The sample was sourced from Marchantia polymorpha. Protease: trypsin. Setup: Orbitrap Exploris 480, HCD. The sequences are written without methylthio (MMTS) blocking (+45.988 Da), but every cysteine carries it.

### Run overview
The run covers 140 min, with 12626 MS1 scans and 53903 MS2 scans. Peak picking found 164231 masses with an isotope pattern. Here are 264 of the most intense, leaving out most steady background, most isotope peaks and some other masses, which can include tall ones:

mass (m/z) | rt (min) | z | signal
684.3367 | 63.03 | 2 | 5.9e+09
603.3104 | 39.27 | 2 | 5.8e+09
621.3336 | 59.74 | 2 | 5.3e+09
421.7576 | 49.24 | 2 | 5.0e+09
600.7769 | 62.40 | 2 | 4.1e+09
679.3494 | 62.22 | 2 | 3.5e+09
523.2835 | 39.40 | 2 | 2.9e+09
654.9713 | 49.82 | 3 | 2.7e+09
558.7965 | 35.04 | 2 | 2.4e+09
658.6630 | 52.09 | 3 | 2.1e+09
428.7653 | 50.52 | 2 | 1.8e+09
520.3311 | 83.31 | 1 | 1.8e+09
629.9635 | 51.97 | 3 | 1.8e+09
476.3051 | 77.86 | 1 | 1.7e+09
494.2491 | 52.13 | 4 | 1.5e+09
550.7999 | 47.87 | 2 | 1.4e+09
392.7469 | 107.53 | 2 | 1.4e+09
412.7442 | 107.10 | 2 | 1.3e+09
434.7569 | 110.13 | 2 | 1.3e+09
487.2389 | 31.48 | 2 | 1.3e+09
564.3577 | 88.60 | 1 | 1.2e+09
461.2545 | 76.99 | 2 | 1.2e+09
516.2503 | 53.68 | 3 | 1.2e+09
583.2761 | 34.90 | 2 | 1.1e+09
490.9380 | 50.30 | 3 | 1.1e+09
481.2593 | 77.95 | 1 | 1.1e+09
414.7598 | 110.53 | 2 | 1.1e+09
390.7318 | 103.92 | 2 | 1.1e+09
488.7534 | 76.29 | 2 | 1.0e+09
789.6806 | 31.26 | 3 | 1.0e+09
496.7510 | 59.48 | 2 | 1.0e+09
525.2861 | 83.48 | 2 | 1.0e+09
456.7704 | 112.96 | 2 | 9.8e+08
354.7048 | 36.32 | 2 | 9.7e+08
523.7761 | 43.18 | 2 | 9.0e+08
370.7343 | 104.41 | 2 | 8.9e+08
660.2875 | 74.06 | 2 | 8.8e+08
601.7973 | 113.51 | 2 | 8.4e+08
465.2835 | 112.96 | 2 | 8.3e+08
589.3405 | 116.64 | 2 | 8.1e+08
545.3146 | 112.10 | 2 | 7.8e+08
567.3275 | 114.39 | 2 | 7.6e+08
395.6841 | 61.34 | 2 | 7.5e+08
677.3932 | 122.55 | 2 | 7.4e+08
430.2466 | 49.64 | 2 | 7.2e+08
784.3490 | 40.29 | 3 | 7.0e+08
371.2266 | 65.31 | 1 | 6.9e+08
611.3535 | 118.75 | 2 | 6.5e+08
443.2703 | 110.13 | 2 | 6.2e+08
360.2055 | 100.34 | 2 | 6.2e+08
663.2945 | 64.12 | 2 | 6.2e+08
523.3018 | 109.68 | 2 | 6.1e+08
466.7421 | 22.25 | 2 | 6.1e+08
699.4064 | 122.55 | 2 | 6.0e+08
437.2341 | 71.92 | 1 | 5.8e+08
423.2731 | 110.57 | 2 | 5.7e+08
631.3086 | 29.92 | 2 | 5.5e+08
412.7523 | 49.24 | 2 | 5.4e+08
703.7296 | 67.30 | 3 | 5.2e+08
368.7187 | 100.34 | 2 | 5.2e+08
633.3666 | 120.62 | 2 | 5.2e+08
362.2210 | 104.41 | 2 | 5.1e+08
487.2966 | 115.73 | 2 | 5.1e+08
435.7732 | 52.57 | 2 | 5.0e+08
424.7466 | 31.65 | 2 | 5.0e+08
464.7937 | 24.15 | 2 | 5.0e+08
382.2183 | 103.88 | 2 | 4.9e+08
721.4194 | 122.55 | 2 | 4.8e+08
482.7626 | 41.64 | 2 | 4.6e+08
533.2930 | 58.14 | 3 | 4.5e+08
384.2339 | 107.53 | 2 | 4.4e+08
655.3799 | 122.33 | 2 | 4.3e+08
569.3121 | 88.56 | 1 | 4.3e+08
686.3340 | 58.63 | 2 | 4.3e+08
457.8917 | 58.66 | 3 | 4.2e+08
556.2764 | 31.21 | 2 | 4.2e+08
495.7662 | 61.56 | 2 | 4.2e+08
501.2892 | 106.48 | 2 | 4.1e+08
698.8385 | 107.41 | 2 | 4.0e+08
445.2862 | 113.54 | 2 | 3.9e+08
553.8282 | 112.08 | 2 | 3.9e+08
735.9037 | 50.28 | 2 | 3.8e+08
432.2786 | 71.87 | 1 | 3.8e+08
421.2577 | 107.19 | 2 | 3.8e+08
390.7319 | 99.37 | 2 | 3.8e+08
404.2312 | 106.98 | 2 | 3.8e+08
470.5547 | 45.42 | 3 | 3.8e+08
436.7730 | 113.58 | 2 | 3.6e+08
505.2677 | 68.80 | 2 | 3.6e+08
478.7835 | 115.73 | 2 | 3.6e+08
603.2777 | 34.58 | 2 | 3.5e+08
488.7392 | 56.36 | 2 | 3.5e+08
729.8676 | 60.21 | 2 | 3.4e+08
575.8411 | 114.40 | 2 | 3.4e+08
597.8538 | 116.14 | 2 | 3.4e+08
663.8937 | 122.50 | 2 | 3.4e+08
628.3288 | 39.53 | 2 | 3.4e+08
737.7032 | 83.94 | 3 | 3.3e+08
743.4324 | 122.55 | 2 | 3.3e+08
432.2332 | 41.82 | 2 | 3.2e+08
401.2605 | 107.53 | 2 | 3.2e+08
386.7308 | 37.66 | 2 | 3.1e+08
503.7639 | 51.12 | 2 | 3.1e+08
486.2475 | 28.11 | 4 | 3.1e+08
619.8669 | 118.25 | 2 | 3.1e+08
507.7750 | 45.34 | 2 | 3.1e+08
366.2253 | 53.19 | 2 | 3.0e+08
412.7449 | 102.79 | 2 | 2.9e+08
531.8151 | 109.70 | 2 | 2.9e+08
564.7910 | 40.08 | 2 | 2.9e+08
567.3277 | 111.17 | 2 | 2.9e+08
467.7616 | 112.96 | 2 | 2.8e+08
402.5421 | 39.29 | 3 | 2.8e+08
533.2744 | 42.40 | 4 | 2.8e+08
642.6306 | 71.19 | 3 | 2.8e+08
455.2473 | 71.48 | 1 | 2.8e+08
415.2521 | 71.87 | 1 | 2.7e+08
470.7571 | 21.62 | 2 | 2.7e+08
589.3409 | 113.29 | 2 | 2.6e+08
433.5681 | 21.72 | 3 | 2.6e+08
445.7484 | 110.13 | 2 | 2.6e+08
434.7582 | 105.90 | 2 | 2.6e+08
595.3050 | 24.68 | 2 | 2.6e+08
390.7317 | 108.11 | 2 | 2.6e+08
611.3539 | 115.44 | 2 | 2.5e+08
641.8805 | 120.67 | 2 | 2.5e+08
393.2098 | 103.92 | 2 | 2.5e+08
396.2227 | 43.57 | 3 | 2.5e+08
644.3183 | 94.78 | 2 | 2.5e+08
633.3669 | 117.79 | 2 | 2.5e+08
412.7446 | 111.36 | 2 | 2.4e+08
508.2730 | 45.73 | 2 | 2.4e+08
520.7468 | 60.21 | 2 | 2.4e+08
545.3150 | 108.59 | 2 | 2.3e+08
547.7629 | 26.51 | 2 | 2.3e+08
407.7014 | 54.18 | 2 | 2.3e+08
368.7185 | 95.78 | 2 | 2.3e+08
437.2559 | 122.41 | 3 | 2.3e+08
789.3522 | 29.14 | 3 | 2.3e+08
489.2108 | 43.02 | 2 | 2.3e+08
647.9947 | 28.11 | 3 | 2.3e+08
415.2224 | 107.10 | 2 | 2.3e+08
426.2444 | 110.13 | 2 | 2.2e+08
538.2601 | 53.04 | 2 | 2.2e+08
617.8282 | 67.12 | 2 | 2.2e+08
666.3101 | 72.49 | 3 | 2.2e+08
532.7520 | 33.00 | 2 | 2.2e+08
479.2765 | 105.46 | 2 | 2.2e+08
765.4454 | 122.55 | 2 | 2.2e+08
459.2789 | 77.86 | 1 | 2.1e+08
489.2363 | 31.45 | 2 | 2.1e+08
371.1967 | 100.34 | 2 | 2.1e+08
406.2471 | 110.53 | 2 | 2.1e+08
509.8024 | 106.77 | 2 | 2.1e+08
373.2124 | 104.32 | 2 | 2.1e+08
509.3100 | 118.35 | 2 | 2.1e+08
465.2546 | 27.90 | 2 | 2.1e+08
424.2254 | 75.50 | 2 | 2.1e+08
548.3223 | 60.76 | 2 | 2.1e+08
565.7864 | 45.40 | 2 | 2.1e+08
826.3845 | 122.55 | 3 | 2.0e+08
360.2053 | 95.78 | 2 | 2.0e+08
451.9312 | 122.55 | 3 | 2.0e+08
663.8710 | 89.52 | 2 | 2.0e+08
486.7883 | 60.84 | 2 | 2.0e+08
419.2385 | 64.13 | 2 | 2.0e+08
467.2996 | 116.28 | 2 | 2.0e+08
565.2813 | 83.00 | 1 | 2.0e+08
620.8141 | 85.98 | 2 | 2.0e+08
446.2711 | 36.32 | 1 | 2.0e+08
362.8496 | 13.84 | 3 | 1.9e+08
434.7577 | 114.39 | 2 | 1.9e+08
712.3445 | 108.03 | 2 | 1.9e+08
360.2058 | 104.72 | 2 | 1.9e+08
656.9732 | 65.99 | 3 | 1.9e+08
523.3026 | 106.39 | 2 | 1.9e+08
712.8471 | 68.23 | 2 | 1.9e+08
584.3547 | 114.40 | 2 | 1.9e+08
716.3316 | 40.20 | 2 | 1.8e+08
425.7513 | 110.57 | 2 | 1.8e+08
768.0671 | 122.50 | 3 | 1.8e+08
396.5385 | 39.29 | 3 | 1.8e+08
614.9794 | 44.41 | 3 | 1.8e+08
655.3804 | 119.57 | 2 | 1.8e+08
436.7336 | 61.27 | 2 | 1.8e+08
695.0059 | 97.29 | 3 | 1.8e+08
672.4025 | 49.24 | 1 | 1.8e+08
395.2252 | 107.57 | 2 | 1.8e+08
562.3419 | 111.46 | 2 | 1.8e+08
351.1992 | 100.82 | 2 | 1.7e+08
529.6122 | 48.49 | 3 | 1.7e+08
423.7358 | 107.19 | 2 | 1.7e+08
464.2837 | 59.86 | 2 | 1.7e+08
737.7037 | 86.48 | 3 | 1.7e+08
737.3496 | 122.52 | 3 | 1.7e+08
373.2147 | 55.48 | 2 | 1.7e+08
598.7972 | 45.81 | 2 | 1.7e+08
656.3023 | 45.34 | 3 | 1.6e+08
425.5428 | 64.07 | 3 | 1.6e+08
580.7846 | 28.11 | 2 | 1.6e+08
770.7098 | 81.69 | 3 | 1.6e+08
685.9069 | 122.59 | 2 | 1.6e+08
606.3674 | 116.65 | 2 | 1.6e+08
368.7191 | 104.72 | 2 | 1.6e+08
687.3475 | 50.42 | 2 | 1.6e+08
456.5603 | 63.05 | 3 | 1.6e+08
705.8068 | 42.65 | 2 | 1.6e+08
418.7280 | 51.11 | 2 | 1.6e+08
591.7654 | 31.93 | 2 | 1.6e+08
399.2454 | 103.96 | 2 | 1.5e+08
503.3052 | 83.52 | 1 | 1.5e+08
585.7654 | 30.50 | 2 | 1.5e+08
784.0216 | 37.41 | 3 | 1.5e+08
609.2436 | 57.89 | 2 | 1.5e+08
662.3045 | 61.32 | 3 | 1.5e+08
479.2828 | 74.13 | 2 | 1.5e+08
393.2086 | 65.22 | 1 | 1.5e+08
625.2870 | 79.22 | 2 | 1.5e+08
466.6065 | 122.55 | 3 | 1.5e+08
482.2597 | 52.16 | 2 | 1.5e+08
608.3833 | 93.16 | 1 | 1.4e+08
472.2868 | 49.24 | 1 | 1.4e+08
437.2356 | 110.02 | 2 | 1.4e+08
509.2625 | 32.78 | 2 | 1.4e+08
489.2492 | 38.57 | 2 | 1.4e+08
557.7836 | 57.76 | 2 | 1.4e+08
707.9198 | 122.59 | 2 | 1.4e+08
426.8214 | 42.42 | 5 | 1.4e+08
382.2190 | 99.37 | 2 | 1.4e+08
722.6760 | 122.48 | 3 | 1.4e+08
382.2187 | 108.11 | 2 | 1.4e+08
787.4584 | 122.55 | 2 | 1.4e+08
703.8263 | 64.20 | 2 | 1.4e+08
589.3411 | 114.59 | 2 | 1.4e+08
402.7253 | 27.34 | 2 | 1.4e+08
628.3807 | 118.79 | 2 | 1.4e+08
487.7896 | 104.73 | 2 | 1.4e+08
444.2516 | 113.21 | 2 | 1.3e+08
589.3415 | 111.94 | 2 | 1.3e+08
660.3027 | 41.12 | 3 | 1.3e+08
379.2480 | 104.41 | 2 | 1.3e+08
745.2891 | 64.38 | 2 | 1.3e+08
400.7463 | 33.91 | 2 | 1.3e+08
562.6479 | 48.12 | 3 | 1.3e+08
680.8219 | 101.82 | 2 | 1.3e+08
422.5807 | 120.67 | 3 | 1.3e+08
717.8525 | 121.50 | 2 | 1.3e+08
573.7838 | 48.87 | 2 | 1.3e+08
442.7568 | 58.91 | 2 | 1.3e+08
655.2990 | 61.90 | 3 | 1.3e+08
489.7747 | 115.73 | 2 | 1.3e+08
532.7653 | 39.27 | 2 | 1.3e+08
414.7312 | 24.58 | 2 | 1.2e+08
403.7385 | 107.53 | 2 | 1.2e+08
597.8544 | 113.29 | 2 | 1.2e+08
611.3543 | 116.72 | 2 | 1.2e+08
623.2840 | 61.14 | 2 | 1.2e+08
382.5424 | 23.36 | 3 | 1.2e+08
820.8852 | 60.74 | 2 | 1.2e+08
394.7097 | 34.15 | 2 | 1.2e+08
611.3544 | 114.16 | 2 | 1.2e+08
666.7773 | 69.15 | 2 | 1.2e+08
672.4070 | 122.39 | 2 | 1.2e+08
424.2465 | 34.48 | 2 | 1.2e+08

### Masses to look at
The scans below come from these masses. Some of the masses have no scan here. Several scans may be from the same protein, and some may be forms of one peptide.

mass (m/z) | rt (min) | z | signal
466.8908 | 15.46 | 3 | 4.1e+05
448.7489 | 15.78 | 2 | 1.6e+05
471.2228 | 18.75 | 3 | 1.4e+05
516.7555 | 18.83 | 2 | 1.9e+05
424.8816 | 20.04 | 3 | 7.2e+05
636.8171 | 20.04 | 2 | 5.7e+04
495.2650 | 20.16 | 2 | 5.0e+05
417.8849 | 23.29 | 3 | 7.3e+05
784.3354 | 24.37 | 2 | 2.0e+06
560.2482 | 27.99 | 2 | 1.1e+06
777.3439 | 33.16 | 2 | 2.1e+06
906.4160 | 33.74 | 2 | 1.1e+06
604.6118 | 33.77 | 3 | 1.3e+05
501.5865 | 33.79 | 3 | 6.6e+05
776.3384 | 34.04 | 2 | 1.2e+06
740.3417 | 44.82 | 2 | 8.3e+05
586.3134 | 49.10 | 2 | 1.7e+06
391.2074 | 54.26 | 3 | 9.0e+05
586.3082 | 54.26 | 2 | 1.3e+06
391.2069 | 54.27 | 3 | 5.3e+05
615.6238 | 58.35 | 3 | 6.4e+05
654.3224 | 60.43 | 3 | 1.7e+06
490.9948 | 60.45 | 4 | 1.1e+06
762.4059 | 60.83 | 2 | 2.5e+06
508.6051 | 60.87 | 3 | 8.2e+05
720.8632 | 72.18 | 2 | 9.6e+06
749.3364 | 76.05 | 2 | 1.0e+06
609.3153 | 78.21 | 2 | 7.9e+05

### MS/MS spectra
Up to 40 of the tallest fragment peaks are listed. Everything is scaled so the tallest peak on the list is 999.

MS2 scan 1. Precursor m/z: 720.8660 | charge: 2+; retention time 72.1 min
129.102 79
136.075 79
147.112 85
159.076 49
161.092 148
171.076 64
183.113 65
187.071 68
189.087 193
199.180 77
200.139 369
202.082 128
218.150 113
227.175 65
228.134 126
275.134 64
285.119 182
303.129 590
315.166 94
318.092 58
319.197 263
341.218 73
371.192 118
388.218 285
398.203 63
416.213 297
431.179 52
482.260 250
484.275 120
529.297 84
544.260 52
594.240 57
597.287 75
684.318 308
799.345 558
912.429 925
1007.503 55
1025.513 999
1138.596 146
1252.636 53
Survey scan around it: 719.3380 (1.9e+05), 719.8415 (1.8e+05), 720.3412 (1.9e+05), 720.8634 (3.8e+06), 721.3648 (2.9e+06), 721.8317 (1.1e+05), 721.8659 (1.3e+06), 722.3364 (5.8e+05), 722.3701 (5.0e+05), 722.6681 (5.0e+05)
Labelled peaks:
  147.112 y1
  218.150 y2
  319.197 y3
  482.260 y4
  597.287 y5
  684.318 y6
  799.345 y7
  912.429 y8
  1025.513 y9
  1138.596 y10
  1252.636 y11
  189.087 b2
  303.129 b3
  416.213 b4
  529.297 b5
  129.102 y1-H2O
  200.139 y2-H2O
  1007.503 y9-H2O
  171.076 b2-H2O
  285.119 b3-H2O
  398.203 b4-H2O
  161.092 a2
  275.134 a3
  388.218 a4
  199.180 IL-CO internal
  202.082 SN internal
  227.175 IL internal
  228.134 NI internal
  315.166 SNI internal
  318.092 DSD internal
  341.218 NIL internal
  431.179 LDSD internal
  136.075 imm Y
Best match: TSNILLDSDYTAK
Match confidence: almost certain, 99%

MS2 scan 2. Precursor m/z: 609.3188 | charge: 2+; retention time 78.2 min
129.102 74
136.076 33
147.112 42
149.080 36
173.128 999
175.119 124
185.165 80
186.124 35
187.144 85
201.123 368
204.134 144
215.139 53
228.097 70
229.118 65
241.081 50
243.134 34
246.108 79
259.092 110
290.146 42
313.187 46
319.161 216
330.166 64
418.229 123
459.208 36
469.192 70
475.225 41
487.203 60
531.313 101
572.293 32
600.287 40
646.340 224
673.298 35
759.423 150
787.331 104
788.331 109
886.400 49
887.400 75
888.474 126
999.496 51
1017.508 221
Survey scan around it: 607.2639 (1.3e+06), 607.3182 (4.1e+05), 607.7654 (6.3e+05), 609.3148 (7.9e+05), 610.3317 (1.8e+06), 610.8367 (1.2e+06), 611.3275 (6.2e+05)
Labelled peaks:
  147.112 y1
  204.134 y2
  319.161 y3
  418.229 y4
  531.313 y5
  646.340 y6
  759.423 y7
  888.474 y8
  1017.508 y9
  201.123 b2
  330.166 b3
  459.208 b4
  572.293 b5
  129.102 y1-H2O
  186.124 y2-H2O
  999.496 y9-H2O
  173.128 a2
  215.139 LE-CO internal
  229.118 ID internal
  241.081 EE-H2O internal
  243.134 LE internal
  259.092 EE internal
  487.203 EEID internal
Best match: SLEEIDLVDGK
Match confidence: highly likely, 90%

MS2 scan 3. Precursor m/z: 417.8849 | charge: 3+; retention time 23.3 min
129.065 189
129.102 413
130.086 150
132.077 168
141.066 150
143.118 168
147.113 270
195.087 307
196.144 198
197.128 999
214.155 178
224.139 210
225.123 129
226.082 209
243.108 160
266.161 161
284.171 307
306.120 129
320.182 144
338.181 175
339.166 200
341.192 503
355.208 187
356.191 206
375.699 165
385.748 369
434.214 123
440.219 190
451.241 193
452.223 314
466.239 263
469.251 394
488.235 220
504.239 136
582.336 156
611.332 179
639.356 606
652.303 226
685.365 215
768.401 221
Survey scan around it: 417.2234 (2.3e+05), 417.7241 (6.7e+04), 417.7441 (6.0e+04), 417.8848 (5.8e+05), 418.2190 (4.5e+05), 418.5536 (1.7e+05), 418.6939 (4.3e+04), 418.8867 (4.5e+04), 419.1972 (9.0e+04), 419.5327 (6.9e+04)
Labelled peaks:
  147.113 y1
  284.171 y2
  341.192 y3
  469.251 y4
  582.336 y5
  639.356 y6
  320.182 y6(2+)
  768.401 y7
  356.191 b3
  129.102 y1-H2O
  130.086 y1-NH3
  266.161 y2-H2O
  451.241 y4-H2O
  452.223 y4-NH3
  375.699 y7-H2O(2+)
  440.219 y8-NH3(2+)
  224.139 b2-H2O
  225.123 b2-NH3
  338.181 b3-H2O
  339.166 b3-NH3
  466.239 b4-H2O
  652.303 b6-H2O
  214.155 a2
  195.087 GH internal
  243.108 NQ internal
Best match: QLNQEGLQGHK
Match confidence: almost certain, 99%

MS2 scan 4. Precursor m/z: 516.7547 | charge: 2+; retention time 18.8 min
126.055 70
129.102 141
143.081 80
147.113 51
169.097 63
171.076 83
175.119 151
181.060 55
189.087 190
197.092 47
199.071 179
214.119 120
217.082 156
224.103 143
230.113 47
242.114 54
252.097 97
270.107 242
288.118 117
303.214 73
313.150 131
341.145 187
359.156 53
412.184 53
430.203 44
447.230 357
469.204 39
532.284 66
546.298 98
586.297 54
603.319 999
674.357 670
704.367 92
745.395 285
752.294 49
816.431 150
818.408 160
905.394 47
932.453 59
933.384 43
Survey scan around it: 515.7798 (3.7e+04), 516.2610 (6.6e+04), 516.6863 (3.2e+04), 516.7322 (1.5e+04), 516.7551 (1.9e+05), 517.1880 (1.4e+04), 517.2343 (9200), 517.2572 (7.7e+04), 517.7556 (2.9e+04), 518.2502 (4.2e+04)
Labelled peaks:
  175.119 y1
  447.230 y4
  546.298 y5
  603.319 y6
  674.357 y7
  745.395 y8
  816.431 y9
  217.082 b2
  288.118 b3
  359.156 b4
  430.203 y4-NH3
  586.297 y6-NH3
  199.071 b2-H2O
  270.107 b3-H2O
  341.145 b4-H2O
  412.184 b5-H2O
  469.204 b6-H2O
  189.087 a2
  143.081 AA internal
  214.119 AAA internal
  230.113 SAA internal
Best match: ESAAAGVGQSR
Match confidence: almost certain, 99%

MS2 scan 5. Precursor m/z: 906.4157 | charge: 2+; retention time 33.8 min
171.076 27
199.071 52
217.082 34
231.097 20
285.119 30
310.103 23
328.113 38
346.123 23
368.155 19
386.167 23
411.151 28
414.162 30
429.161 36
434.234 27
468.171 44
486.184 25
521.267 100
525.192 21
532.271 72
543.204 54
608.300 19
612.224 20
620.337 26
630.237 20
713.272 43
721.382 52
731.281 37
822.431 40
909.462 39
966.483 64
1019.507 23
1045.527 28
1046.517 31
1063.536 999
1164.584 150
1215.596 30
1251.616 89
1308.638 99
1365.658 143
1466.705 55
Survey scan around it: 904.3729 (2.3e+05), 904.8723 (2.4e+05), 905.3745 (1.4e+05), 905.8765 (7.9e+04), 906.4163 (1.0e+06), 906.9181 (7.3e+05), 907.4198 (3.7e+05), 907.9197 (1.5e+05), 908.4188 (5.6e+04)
Labelled peaks:
  434.234 y4
  521.267 y5
  620.337 y6
  721.382 y7
  822.431 y8
  909.462 y9
  966.483 y10
  1063.536 y11
  532.271 y11(2+)
  1164.584 y12
  1251.616 y13
  1308.638 y14
  1365.658 y15
  1466.705 y16
  217.082 b2
  346.123 b3
  1045.527 y11-H2O
  1046.517 y11-NH3
  199.071 b2-H2O
  328.113 b3-H2O
  429.161 b4-H2O
  486.184 b5-H2O
  543.204 b6-H2O
  630.237 b7-H2O
  731.281 b8-H2O
  231.097 ET internal
Best match: ESETGGSTPGSTTVSTGTR
Match confidence: almost certain, 99%

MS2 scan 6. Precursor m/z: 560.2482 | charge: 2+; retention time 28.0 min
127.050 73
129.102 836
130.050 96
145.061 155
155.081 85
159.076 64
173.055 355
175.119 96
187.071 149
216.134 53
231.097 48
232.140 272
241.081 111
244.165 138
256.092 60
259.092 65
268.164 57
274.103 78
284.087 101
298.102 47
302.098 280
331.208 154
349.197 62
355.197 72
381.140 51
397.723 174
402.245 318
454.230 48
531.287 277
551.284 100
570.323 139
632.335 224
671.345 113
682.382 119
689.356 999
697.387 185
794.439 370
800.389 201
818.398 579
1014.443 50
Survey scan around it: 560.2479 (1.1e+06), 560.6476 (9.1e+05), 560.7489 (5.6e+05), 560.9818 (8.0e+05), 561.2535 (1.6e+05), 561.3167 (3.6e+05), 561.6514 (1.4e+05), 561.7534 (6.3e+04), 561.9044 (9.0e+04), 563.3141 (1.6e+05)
Labelled peaks:
  175.119 y1
  232.140 y2
  331.208 y3
  402.245 y4
  531.287 y5
  632.335 y6
  689.356 y7
  818.398 y8
  173.055 b2
  302.098 b3
  671.345 y7-H2O
  800.389 y8-H2O
  284.087 b3-H2O
  145.061 a2
  274.103 a3
  159.076 GT internal
  187.071 GE internal
  231.097 TE internal
  241.081 EE-H2O internal
  259.092 EE internal
Best match: DGEEGTEAVGR
Match confidence: almost certain, 99%

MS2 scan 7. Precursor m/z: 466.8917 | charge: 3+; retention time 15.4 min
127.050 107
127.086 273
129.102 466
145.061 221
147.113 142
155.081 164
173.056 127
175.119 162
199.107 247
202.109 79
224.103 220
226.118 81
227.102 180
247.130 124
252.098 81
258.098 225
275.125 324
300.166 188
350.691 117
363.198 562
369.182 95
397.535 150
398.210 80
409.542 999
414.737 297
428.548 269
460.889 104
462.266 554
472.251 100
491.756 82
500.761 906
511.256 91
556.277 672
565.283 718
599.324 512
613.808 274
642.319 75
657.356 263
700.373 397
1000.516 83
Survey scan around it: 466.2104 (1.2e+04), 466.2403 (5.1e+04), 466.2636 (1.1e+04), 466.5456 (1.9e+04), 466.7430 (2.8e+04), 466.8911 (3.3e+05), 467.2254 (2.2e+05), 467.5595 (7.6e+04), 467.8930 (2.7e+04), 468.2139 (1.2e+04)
Labelled peaks:
  175.119 y1
  363.198 y3
  462.266 y4
  599.324 y5
  300.166 y5(2+)
  700.373 y6
  350.691 y6(2+)
  414.737 y7(2+)
  472.251 y8(2+)
  1000.516 y9
  500.761 y9(2+)
  565.283 y10(2+)
  613.808 y11(2+)
  409.542 y11(3+)
  642.319 y12(2+)
  428.548 y12(3+)
  173.056 b2
  491.756 y9-H2O(2+)
  556.277 y10-H2O(2+)
  252.098 b3-H2O
  145.061 a2
  460.889 p-H2O(3+)
  127.086 GP-CO internal
  155.081 GP internal
  199.107 PE-CO internal
  227.102 PE internal
Best match: DGPEGDKTHVSTR
Match confidence: almost certain, 99%

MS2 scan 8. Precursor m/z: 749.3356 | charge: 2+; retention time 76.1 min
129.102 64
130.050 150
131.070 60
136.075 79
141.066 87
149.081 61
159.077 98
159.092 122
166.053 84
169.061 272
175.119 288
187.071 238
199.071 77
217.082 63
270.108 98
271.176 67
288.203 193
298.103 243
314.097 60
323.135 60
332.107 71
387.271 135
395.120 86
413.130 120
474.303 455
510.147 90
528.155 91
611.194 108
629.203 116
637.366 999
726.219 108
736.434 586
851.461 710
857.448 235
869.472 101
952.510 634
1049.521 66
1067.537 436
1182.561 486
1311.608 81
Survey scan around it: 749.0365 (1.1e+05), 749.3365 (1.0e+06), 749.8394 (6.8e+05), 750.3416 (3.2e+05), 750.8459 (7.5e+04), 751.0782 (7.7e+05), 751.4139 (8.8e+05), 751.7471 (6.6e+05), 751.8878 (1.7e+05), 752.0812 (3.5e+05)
Labelled peaks:
  175.119 y1
  288.203 y2
  387.271 y3
  474.303 y4
  637.366 y5
  736.434 y6
  851.461 y7
  952.510 y8
  1067.537 y9
  1182.561 y10
  1311.608 y11
  187.071 b2
  271.176 y2-NH3
  1049.521 y9-H2O
  169.061 b2-H2O
  298.103 b3-H2O
  413.130 b4-H2O
  528.155 b5-H2O
  629.203 b6-H2O
  159.077 a2
  199.071 DT-H2O internal
  217.082 DT internal
  314.097 DDT-H2O internal
  332.107 DDT internal
  136.075 imm Y
Best match: EGEDDTDVYSVIR
Match confidence: almost certain, 99%

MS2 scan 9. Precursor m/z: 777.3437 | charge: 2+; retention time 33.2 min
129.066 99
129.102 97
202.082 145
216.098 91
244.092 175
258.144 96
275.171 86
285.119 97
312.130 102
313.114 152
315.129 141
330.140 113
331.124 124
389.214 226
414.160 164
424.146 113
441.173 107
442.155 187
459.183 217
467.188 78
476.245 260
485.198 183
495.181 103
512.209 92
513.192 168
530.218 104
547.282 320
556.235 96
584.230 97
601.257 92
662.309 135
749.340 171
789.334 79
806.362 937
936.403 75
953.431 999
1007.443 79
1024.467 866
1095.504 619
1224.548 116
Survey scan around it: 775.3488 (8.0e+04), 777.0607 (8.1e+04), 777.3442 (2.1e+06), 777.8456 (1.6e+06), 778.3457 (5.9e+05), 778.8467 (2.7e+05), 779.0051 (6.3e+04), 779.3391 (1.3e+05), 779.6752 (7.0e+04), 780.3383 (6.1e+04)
Labelled peaks:
  275.171 y2
  389.214 y3
  476.245 y4
  547.282 y5
  662.309 y6
  749.340 y7
  806.362 y8
  953.431 y9
  1024.467 y10
  1095.504 y11
  1224.548 y12
  129.066 b2
  216.098 b3
  330.140 b4
  459.183 b5
  530.218 b6
  601.257 b7
  129.102 y1-H2O
  258.144 y2-NH3
  789.334 y8-NH3
  936.403 y9-NH3
  1007.443 y10-NH3
  312.130 b4-H2O
  313.114 b4-NH3
  441.173 b5-H2O
  442.155 b5-NH3
  512.209 b6-H2O
  513.192 b6-NH3
  584.230 b7-NH3
  202.082 SN internal
  244.092 NE internal
  315.129 NEA internal
  331.124 SNE internal
Best match: AGSNEAAFGSDASNQK
Match confidence: almost certain, 99%

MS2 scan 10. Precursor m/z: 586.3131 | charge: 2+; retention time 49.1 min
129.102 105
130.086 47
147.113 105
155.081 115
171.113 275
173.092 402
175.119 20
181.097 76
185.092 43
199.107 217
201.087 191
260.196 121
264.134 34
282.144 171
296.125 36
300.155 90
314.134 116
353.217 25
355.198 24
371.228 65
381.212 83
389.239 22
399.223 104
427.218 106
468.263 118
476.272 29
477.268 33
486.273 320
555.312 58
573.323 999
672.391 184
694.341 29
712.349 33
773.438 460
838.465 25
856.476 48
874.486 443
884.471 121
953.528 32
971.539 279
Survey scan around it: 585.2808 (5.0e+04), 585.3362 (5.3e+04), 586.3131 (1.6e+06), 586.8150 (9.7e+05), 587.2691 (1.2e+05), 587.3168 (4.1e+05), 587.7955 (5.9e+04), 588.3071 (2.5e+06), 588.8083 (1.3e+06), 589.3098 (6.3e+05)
Labelled peaks:
  147.113 y1
  260.196 y2
  389.239 y3
  476.272 y4
  573.323 y5
  672.391 y6
  773.438 y7
  874.486 y8
  971.539 y9
  486.273 y9(2+)
  201.087 b2
  129.102 y1-H2O
  130.086 y1-NH3
  371.228 y3-H2O
  555.312 y5-H2O
  856.476 y8-H2O
  953.528 y9-H2O
  477.268 y9-H2O(2+)
  173.092 a2
  171.113 PT-CO internal
  181.097 PT-H2O internal
  185.092 PS internal
  199.107 PT internal
  282.144 PTT-H2O internal
  296.125 PSE-H2O internal
  300.155 PTT internal
  314.134 PSE internal
  399.223 PTTV internal
  427.218 PSEL internal
Best match: AEPTTVPSELK
Match confidence: almost certain, 99%

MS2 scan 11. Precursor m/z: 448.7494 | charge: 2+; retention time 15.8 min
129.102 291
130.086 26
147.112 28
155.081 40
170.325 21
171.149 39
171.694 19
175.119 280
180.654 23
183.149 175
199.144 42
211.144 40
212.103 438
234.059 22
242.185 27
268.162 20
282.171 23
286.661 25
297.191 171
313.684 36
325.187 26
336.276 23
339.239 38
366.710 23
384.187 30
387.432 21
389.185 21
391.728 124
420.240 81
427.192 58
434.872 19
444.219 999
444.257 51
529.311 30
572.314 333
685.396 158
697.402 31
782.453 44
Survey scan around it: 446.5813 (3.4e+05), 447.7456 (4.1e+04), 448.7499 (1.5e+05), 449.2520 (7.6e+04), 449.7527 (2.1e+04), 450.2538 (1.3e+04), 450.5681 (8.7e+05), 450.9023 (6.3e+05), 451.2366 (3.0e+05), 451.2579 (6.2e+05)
Labelled peaks:
  175.119 y1
  444.219 y4
  572.314 y5
  286.661 y5(2+)
  685.396 y6
  782.453 y7
  391.728 y7(2+)
  420.240 y8(2+)
  212.103 b3
  325.187 b4
  427.192 y4-NH3
  297.191 a4
  155.081 GP internal
  183.149 PL-CO internal
  211.144 PL internal
  242.185 LK internal
  339.239 PLK internal
Best match: GGPLKPGDR
Match confidence: almost certain, 99%

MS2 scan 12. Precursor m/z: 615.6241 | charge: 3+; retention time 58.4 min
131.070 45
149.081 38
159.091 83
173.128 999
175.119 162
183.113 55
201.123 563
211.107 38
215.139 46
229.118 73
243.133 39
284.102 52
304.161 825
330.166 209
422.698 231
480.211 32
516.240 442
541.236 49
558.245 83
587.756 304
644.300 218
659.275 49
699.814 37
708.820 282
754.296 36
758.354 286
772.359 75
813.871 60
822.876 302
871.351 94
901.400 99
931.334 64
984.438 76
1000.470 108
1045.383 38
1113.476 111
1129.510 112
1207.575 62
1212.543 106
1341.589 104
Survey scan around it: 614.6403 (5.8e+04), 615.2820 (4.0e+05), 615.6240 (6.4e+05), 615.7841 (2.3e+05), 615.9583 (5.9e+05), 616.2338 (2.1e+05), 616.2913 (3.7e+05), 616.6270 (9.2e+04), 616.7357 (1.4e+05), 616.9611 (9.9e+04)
Labelled peaks:
  175.119 y1
  304.161 y2
  516.240 y4
  422.698 y7(2+)
  480.211 y8(2+)
  587.756 y11(2+)
  644.300 y12(2+)
  708.820 y13(2+)
  758.354 y14(2+)
  822.876 y15(2+)
  201.123 b2
  330.166 b3
  699.814 y13-H2O(2+)
  813.871 y15-H2O(2+)
  183.113 b2-H2O
  173.128 a2
  211.107 EV-H2O internal
  215.139 LE-CO internal
  229.118 EV internal
  243.133 LE internal
Best match: SLEVEIGSADGRDPDER
Match confidence: almost certain, 99%

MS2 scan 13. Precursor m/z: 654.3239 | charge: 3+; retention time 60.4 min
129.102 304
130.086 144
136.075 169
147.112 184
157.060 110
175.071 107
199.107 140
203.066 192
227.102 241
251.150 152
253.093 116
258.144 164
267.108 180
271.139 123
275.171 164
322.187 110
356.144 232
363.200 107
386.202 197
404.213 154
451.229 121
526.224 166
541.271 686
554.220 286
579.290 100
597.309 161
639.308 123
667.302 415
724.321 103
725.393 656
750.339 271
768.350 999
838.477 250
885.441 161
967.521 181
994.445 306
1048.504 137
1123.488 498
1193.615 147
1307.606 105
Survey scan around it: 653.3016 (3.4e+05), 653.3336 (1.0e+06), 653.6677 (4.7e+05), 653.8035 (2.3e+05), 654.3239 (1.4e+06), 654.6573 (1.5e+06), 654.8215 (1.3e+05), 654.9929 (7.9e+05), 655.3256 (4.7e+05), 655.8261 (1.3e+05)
Labelled peaks:
  147.112 y1
  275.171 y2
  404.213 y3
  541.271 y4
  271.139 y4(2+)
  725.393 y6
  363.200 y6(2+)
  838.477 y7
  967.521 y8
  1193.615 y10
  597.309 y10(2+)
  203.066 b2
  554.220 b5
  667.302 b6
  768.350 b7
  994.445 b9
  1123.488 b10
  1307.606 b12
  129.102 y1-H2O
  130.086 y1-NH3
  258.144 y2-NH3
  386.202 y3-H2O
  750.339 b7-H2O
  175.071 a2
  526.224 a5
  639.308 a6
  199.107 TP internal
  227.102 PE internal
  251.150 HL internal
  253.093 DH internal
  267.108 HE internal
  322.187 AIH internal
  356.144 PEE internal
  451.229 AIHE internal
Best match: SDVDHLTPEELAIHEQK
Match confidence: almost certain, 99%

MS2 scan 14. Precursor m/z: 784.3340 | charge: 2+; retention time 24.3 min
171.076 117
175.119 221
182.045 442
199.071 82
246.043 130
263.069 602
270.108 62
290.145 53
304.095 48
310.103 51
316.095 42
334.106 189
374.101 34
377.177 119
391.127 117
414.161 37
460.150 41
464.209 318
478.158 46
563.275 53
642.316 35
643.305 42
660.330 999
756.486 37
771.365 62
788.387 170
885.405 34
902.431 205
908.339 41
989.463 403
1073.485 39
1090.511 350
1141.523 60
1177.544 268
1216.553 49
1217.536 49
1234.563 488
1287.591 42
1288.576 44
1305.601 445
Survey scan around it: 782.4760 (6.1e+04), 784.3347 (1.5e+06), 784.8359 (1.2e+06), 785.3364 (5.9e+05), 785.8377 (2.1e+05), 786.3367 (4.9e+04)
Labelled peaks:
  175.119 y1
  290.145 y2
  377.177 y3
  464.209 y4
  563.275 y5
  660.330 y6
  788.387 y7
  902.431 y8
  989.463 y9
  1090.511 y10
  1177.544 y11
  1234.563 y12
  1305.601 y13
  263.069 b2
  334.106 b3
  391.127 b4
  478.158 b5
  908.339 b9
  642.316 y6-H2O
  643.305 y6-NH3
  771.365 y7-NH3
  885.405 y8-NH3
  1073.485 y10-NH3
  1216.553 y12-H2O
  1217.536 y12-NH3
  1287.591 y13-H2O
  1288.576 y13-NH3
  199.071 b2-CH4SO
  270.108 b3-CH4SO
  316.095 b3-H2O
  414.161 b5-CH4SO
  460.150 b5-H2O
Best match: DM(ox)AGSTSNQPVSSDR
Match confidence: almost certain, 99%

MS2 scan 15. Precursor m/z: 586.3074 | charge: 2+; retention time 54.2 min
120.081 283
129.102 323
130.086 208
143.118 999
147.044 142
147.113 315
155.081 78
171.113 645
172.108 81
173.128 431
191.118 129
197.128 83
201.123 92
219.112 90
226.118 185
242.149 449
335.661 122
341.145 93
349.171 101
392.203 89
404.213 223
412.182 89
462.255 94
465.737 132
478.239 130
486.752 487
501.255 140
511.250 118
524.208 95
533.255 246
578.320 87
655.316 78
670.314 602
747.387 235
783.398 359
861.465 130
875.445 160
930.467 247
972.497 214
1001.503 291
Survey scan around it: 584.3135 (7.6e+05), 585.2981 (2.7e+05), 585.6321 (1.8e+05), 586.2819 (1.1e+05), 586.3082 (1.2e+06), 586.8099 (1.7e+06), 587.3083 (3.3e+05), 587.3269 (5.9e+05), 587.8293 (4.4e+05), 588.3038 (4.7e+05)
Labelled peaks:
  147.113 y1
  404.213 y4
  533.255 y5
  670.314 y6
  335.661 y6(2+)
  783.398 y7
  392.203 y7(2+)
  930.467 y8
  465.737 y8(2+)
  1001.503 y9
  501.255 y9(2+)
  171.113 b2
  242.149 b3
  129.102 y1-H2O
  130.086 y1-NH3
  143.118 a2
  191.118 AF-CO internal
  219.112 AF internal
  120.081 imm F
Best match: GLAFLHEGAEK
Match confidence: almost certain, 99%

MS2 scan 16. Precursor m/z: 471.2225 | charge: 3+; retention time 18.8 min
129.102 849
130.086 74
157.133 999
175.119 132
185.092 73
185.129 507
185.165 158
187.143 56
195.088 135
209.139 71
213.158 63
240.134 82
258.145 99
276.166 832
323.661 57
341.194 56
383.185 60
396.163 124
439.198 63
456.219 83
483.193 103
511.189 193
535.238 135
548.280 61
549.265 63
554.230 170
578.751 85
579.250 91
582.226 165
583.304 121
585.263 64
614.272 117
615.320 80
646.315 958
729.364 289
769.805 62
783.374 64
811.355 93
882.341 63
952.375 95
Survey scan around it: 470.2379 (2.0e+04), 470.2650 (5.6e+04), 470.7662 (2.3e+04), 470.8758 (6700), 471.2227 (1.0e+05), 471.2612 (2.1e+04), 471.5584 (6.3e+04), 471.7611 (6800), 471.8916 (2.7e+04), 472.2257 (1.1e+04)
Labelled peaks:
  175.119 y1
  276.166 y2
  549.265 y5
  646.315 y6
  323.661 y6(2+)
  783.374 y7
  535.238 y11(2+)
  578.751 y12(2+)
  614.272 y13(2+)
  185.129 b2
  383.185 y7-H2O(2+)
  157.133 a2
  195.088 GH internal
  579.250 y12(2+) M+1
Best match: ALASGGN(deam)GHPASDTR
Match confidence: highly likely, 90%

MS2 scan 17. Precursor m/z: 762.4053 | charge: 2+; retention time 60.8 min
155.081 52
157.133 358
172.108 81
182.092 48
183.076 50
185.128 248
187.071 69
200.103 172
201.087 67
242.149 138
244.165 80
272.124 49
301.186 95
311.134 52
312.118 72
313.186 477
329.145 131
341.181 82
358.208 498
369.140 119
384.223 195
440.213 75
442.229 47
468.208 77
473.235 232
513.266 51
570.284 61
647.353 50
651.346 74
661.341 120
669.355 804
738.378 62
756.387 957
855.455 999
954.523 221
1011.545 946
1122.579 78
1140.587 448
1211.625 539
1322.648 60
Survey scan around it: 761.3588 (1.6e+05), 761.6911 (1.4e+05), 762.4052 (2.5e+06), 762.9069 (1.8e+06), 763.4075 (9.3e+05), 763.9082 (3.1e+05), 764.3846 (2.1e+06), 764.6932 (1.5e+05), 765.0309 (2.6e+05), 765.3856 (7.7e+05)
Labelled peaks:
  244.165 y2
  301.186 y3
  358.208 y4
  473.235 y5
  756.387 y8
  954.523 y10
  1011.545 y11
  1140.587 y12
  1211.625 y13
  185.128 b2
  313.186 b3
  384.223 b4
  513.266 b5
  570.284 b6
  669.355 b7
  855.455 b9
  341.181 y4-NH3
  738.378 y8-H2O
  1122.579 y12-H2O
  1322.648 y14-NH3
  661.341 y14-H2O(2+)
  651.346 b7-H2O
  157.133 a2
  155.081 GP internal
  172.108 QA-CO internal
  183.076 AE-H2O internal
  187.071 EG internal
  200.103 QA internal
  201.087 AE internal
  242.149 LQ internal
  272.124 VDG internal
  311.134 QAE-H2O internal
  329.145 QAE internal
  442.229 LQAE internal
Best match: ALQAEGVVSPVDGGPK
Match confidence: almost certain, 99%

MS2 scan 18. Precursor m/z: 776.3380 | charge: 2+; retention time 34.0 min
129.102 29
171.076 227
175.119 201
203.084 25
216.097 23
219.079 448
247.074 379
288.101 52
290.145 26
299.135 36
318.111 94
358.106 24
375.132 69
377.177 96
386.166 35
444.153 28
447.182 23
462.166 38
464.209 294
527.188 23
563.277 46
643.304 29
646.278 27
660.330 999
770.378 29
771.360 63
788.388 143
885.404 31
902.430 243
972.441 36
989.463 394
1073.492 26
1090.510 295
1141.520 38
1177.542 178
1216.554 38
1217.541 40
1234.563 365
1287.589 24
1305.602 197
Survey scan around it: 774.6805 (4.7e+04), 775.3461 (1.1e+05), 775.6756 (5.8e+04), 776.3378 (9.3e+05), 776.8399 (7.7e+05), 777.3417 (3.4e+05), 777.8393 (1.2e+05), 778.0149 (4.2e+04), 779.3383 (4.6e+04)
Compared with scan 14, this peptide measures about 15.99 Da lighter. Recurring here: that scan's y6, y7, y8, y9, y10, y11, y12 and y13. Shifted by that mass: scan 14's b2 to 247.074, b3 to 318.111, b4 to 375.132, b5 to 462.166.
Labelled peaks:
  175.119 y1
  290.145 y2
  377.177 y3
  464.209 y4
  563.277 y5
  660.330 y6
  788.388 y7
  902.430 y8
  989.463 y9
  1090.510 y10
  1177.542 y11
  1234.563 y12
  1305.602 y13
  247.074 b2
  318.111 b3
  375.132 b4
  462.166 b5
  447.182 y4-NH3
  643.304 y6-NH3
  770.378 y7-H2O
  771.360 y7-NH3
  885.404 y8-NH3
  972.441 y9-NH3
  1073.492 y10-NH3
  1216.554 y12-H2O
  1217.541 y12-NH3
  1287.589 y13-H2O
  444.153 b5-H2O
  219.079 a2
  203.084 MA internal
  216.097 AGS internal
Best match: DMAGSTSNQPVSSDR
Match confidence: almost certain, 99%

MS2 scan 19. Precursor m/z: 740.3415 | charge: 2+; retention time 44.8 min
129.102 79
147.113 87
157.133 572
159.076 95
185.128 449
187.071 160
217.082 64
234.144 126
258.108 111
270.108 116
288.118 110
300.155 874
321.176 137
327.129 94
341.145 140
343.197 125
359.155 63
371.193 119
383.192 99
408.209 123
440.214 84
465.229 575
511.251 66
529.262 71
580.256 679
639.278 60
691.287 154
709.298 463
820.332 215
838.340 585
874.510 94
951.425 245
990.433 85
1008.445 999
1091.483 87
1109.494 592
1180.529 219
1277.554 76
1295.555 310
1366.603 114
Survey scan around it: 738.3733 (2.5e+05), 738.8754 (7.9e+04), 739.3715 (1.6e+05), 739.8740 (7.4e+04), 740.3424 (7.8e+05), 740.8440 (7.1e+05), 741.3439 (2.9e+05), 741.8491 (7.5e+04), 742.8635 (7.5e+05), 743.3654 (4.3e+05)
Labelled peaks:
  147.113 y1
  234.144 y2
  321.176 y3
  408.209 y4
  465.229 y5
  580.256 y6
  709.298 y7
  838.340 y8
  951.425 y9
  1008.445 y10
  1109.494 y11
  1180.529 y12
  1295.555 y13
  1366.603 y14
  185.128 b2
  300.155 b3
  371.193 b4
  529.262 b6
  129.102 y1-H2O
  691.287 y7-H2O
  820.332 y8-H2O
  990.433 y10-H2O
  1091.483 y11-H2O
  1277.554 y13-H2O
  639.278 y13-H2O(2+)
  511.251 b6-H2O
  157.133 a2
  343.197 a4
  159.076 TG internal
  187.071 AD internal
  258.108 ADA internal
  270.108 DAT-H2O internal
  288.118 DAT internal
  359.155 ADAT internal
Best match: LADATGLEEN(deam)GSSSK
Match confidence: almost certain, 99%

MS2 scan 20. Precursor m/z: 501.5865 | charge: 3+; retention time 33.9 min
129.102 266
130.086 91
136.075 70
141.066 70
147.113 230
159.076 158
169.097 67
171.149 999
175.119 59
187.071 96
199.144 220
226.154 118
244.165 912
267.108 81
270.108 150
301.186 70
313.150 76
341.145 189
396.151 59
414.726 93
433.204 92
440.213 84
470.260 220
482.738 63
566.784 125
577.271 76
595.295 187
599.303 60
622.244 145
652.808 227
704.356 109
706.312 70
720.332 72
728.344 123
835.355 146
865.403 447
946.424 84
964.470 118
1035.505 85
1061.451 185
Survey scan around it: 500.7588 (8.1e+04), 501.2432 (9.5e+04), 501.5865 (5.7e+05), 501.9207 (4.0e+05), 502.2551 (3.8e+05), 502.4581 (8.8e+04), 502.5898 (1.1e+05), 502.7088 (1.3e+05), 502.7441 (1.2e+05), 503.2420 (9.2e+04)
Labelled peaks:
  147.113 y1
  244.165 y2
  470.260 y4
  599.303 y5
  728.344 y6
  865.403 y7
  433.204 y7(2+)
  964.470 y8
  482.738 y8(2+)
  1035.505 y9
  566.784 y10(2+)
  595.295 y11(2+)
  652.808 y12(2+)
  199.144 b2
  129.102 y1-H2O
  130.086 y1-NH3
  226.154 y2-H2O
  171.149 a2
  169.097 PA internal
  267.108 HE internal
  270.108 DGP internal
  341.145 DGPA internal
  396.151 HEE internal
Best match: VVDGPAVHEEPEPK
Match confidence: almost certain, 99%

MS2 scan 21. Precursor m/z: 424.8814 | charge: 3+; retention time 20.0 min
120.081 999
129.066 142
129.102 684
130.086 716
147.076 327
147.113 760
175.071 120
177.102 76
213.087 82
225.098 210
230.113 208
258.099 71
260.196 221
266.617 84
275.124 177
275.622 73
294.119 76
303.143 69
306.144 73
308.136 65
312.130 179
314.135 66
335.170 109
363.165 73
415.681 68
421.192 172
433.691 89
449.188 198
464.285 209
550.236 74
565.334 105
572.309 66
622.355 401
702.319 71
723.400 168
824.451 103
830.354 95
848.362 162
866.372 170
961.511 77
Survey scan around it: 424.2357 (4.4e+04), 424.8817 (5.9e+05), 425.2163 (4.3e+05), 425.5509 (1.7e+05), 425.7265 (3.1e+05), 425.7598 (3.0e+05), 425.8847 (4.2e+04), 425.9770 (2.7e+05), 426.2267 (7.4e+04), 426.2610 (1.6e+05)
Labelled peaks:
  147.113 y1
  260.196 y2
  464.285 y4
  565.334 y5
  622.355 y6
  723.400 y7
  824.451 y8
  961.511 y9
  175.071 b2
  312.130 b3
  449.188 b4
  225.098 b4(2+)
  550.236 b5
  275.622 b5(2+)
  866.372 b9
  433.691 b9(2+)
  129.102 y1-H2O
  130.086 y1-NH3
  294.119 b3-H2O
  266.617 b5-H2O(2+)
  848.362 b9-H2O
  147.076 a2
  421.192 a4
  275.124 HH internal
  306.144 TGF internal
  363.165 GTGF internal
  120.081 imm F
Best match: SSHHTTGTGFIK
Match confidence: almost certain, 99%

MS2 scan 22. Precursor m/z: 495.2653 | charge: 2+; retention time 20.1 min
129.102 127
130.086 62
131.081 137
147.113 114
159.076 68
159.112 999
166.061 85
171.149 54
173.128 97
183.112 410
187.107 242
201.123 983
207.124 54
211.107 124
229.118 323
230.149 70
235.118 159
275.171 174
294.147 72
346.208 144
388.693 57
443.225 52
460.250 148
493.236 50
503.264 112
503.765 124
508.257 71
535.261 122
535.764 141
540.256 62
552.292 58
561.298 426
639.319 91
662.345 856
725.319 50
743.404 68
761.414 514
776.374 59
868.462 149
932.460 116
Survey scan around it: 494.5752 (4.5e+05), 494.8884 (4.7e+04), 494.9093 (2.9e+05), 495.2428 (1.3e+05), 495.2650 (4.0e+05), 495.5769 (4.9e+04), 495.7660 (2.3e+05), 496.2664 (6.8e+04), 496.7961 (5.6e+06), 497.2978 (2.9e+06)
Labelled peaks:
  147.113 y1
  275.171 y3
  346.208 y4
  460.250 y5
  561.298 y6
  662.345 y7
  761.414 y8
  229.118 b2
  129.102 y1-H2O
  130.086 y1-NH3
  443.225 y5-NH3
  743.404 y8-H2O
  211.107 b2-H2O
  201.123 a2
Best match: EVVTTNAGAK
Match confidence: almost certain, 99%

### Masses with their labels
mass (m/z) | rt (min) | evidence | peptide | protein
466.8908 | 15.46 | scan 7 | DGPEGDKTHVSTR | non-specific serine/threonine protein kinase (A0A176WDH3)
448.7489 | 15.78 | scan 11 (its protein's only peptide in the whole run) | GGPLKPGDR | Phosphoinositide phospholipase C (A0A176W1V0) (rests on one peptide)
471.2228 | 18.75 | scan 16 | ALASGGN(deam)GHPASDTR | HECT-type E3 ubiquitin transferase (A0A176W5Q2)
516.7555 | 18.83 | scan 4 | ESAAAGVGQSR | Selenoprotein O (A0A176VSA8)
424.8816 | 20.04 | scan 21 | SSHHTTGTGFIK | Uncharacterized protein (A0AAF6ANX7)
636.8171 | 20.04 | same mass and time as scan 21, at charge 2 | SSHHTTGTGFIK | Uncharacterized protein (A0AAF6ANX7)
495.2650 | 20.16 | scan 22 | EVVTTNAGAK | HECT-type E3 ubiquitin transferase (A0A176W5Q2)
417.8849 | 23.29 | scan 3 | QLNQEGLQGHK | non-specific serine/threonine protein kinase (A0A176WDH3)
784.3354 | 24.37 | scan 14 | DM(ox)AGSTSNQPVSSDR | non-specific serine/threonine protein kinase (A0A176WDH3)
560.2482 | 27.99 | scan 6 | DGEEGTEAVGR | HECT-type E3 ubiquitin transferase (A0A176W5Q2)
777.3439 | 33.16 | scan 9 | AGSNEAAFGSDASNQK | HECT-type E3 ubiquitin transferase (A0A176W5Q2)
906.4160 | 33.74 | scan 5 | ESETGGSTPGSTTVSTGTR | HECT-type E3 ubiquitin transferase (A0A176W5Q2)
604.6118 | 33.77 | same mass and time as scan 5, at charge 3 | ESETGGSTPGSTTVSTGTR | HECT-type E3 ubiquitin transferase (A0A176W5Q2)
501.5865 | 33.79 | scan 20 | VVDGPAVHEEPEPK | HECT-type E3 ubiquitin transferase (A0A176W5Q2)
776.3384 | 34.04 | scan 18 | DMAGSTSNQPVSSDR | non-specific serine/threonine protein kinase (A0A176WDH3)
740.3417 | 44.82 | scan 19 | LADATGLEEN(deam)GSSSK | Selenoprotein O (A0A176VSA8)
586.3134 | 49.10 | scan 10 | AEPTTVPSELK | HECT-type E3 ubiquitin transferase (A0A176W5Q2)
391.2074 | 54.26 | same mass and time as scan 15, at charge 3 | GLAFLHEGAEK | non-specific serine/threonine protein kinase (A0A176WDH3)
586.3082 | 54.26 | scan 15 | GLAFLHEGAEK | non-specific serine/threonine protein kinase (A0A176WDH3)
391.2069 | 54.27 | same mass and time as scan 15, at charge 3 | GLAFLHEGAEK | non-specific serine/threonine protein kinase (A0A176WDH3)
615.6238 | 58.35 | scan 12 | SLEVEIGSADGRDPDER | HECT-type E3 ubiquitin transferase (A0A176W5Q2)
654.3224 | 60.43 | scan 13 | SDVDHLTPEELAIHEQK | Uncharacterized protein (A0AAF6ANX7)
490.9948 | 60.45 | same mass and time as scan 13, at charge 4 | SDVDHLTPEELAIHEQK | Uncharacterized protein (A0AAF6ANX7)
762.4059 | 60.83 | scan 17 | ALQAEGVVSPVDGGPK | HECT-type E3 ubiquitin transferase (A0A176W5Q2)
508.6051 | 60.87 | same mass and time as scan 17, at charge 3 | ALQAEGVVSPVDGGPK | HECT-type E3 ubiquitin transferase (A0A176W5Q2)
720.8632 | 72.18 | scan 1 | TSNILLDSDYTAK | non-specific serine/threonine protein kinase (A0A176WDH3)
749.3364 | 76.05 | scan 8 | EGEDDTDVYSVIR | HECT-type E3 ubiquitin transferase (A0A176W5Q2)
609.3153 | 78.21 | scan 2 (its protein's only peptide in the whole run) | SLEEIDLVDGK | Tyrosine--tRNA ligase (A0A176W3P8) (rests on one peptide)

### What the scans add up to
- Scans 1, 3, 7, 14, 15 and 18: 5 peptides of non-specific serine/threonine protein kinase (AXG93_1962s1450, A0A176WDH3). These scans cover residues 130-140, 209-219, 231-243, 252-264 and 383-397 of its 447 residues.
- Scans 4 and 19: 2 peptides of Selenoprotein O (AXG93_4776s1120, A0A176VSA8). These scans cover residues 83-108 of its 676 residues.
- Scans 5, 6, 8, 9, 10, 12, 16, 17, 20 and 22: 10 peptides of HECT-type E3 ubiquitin transferase (AXG93_3857s1340, A0A176W5Q2). These scans cover residues 958-989, 1830-1845, 2135-2150, 2162-2176, 2706-2722, 3157-3170, 3204-3213, 3256-3266 and 3269-3279 of its 3980 residues.
- Scans 13 and 21: 2 peptides of Uncharacterized protein (Mp_1g11190, A0AAF6ANX7). These scans cover residues 10-26 and 106-117 of its 168 residues.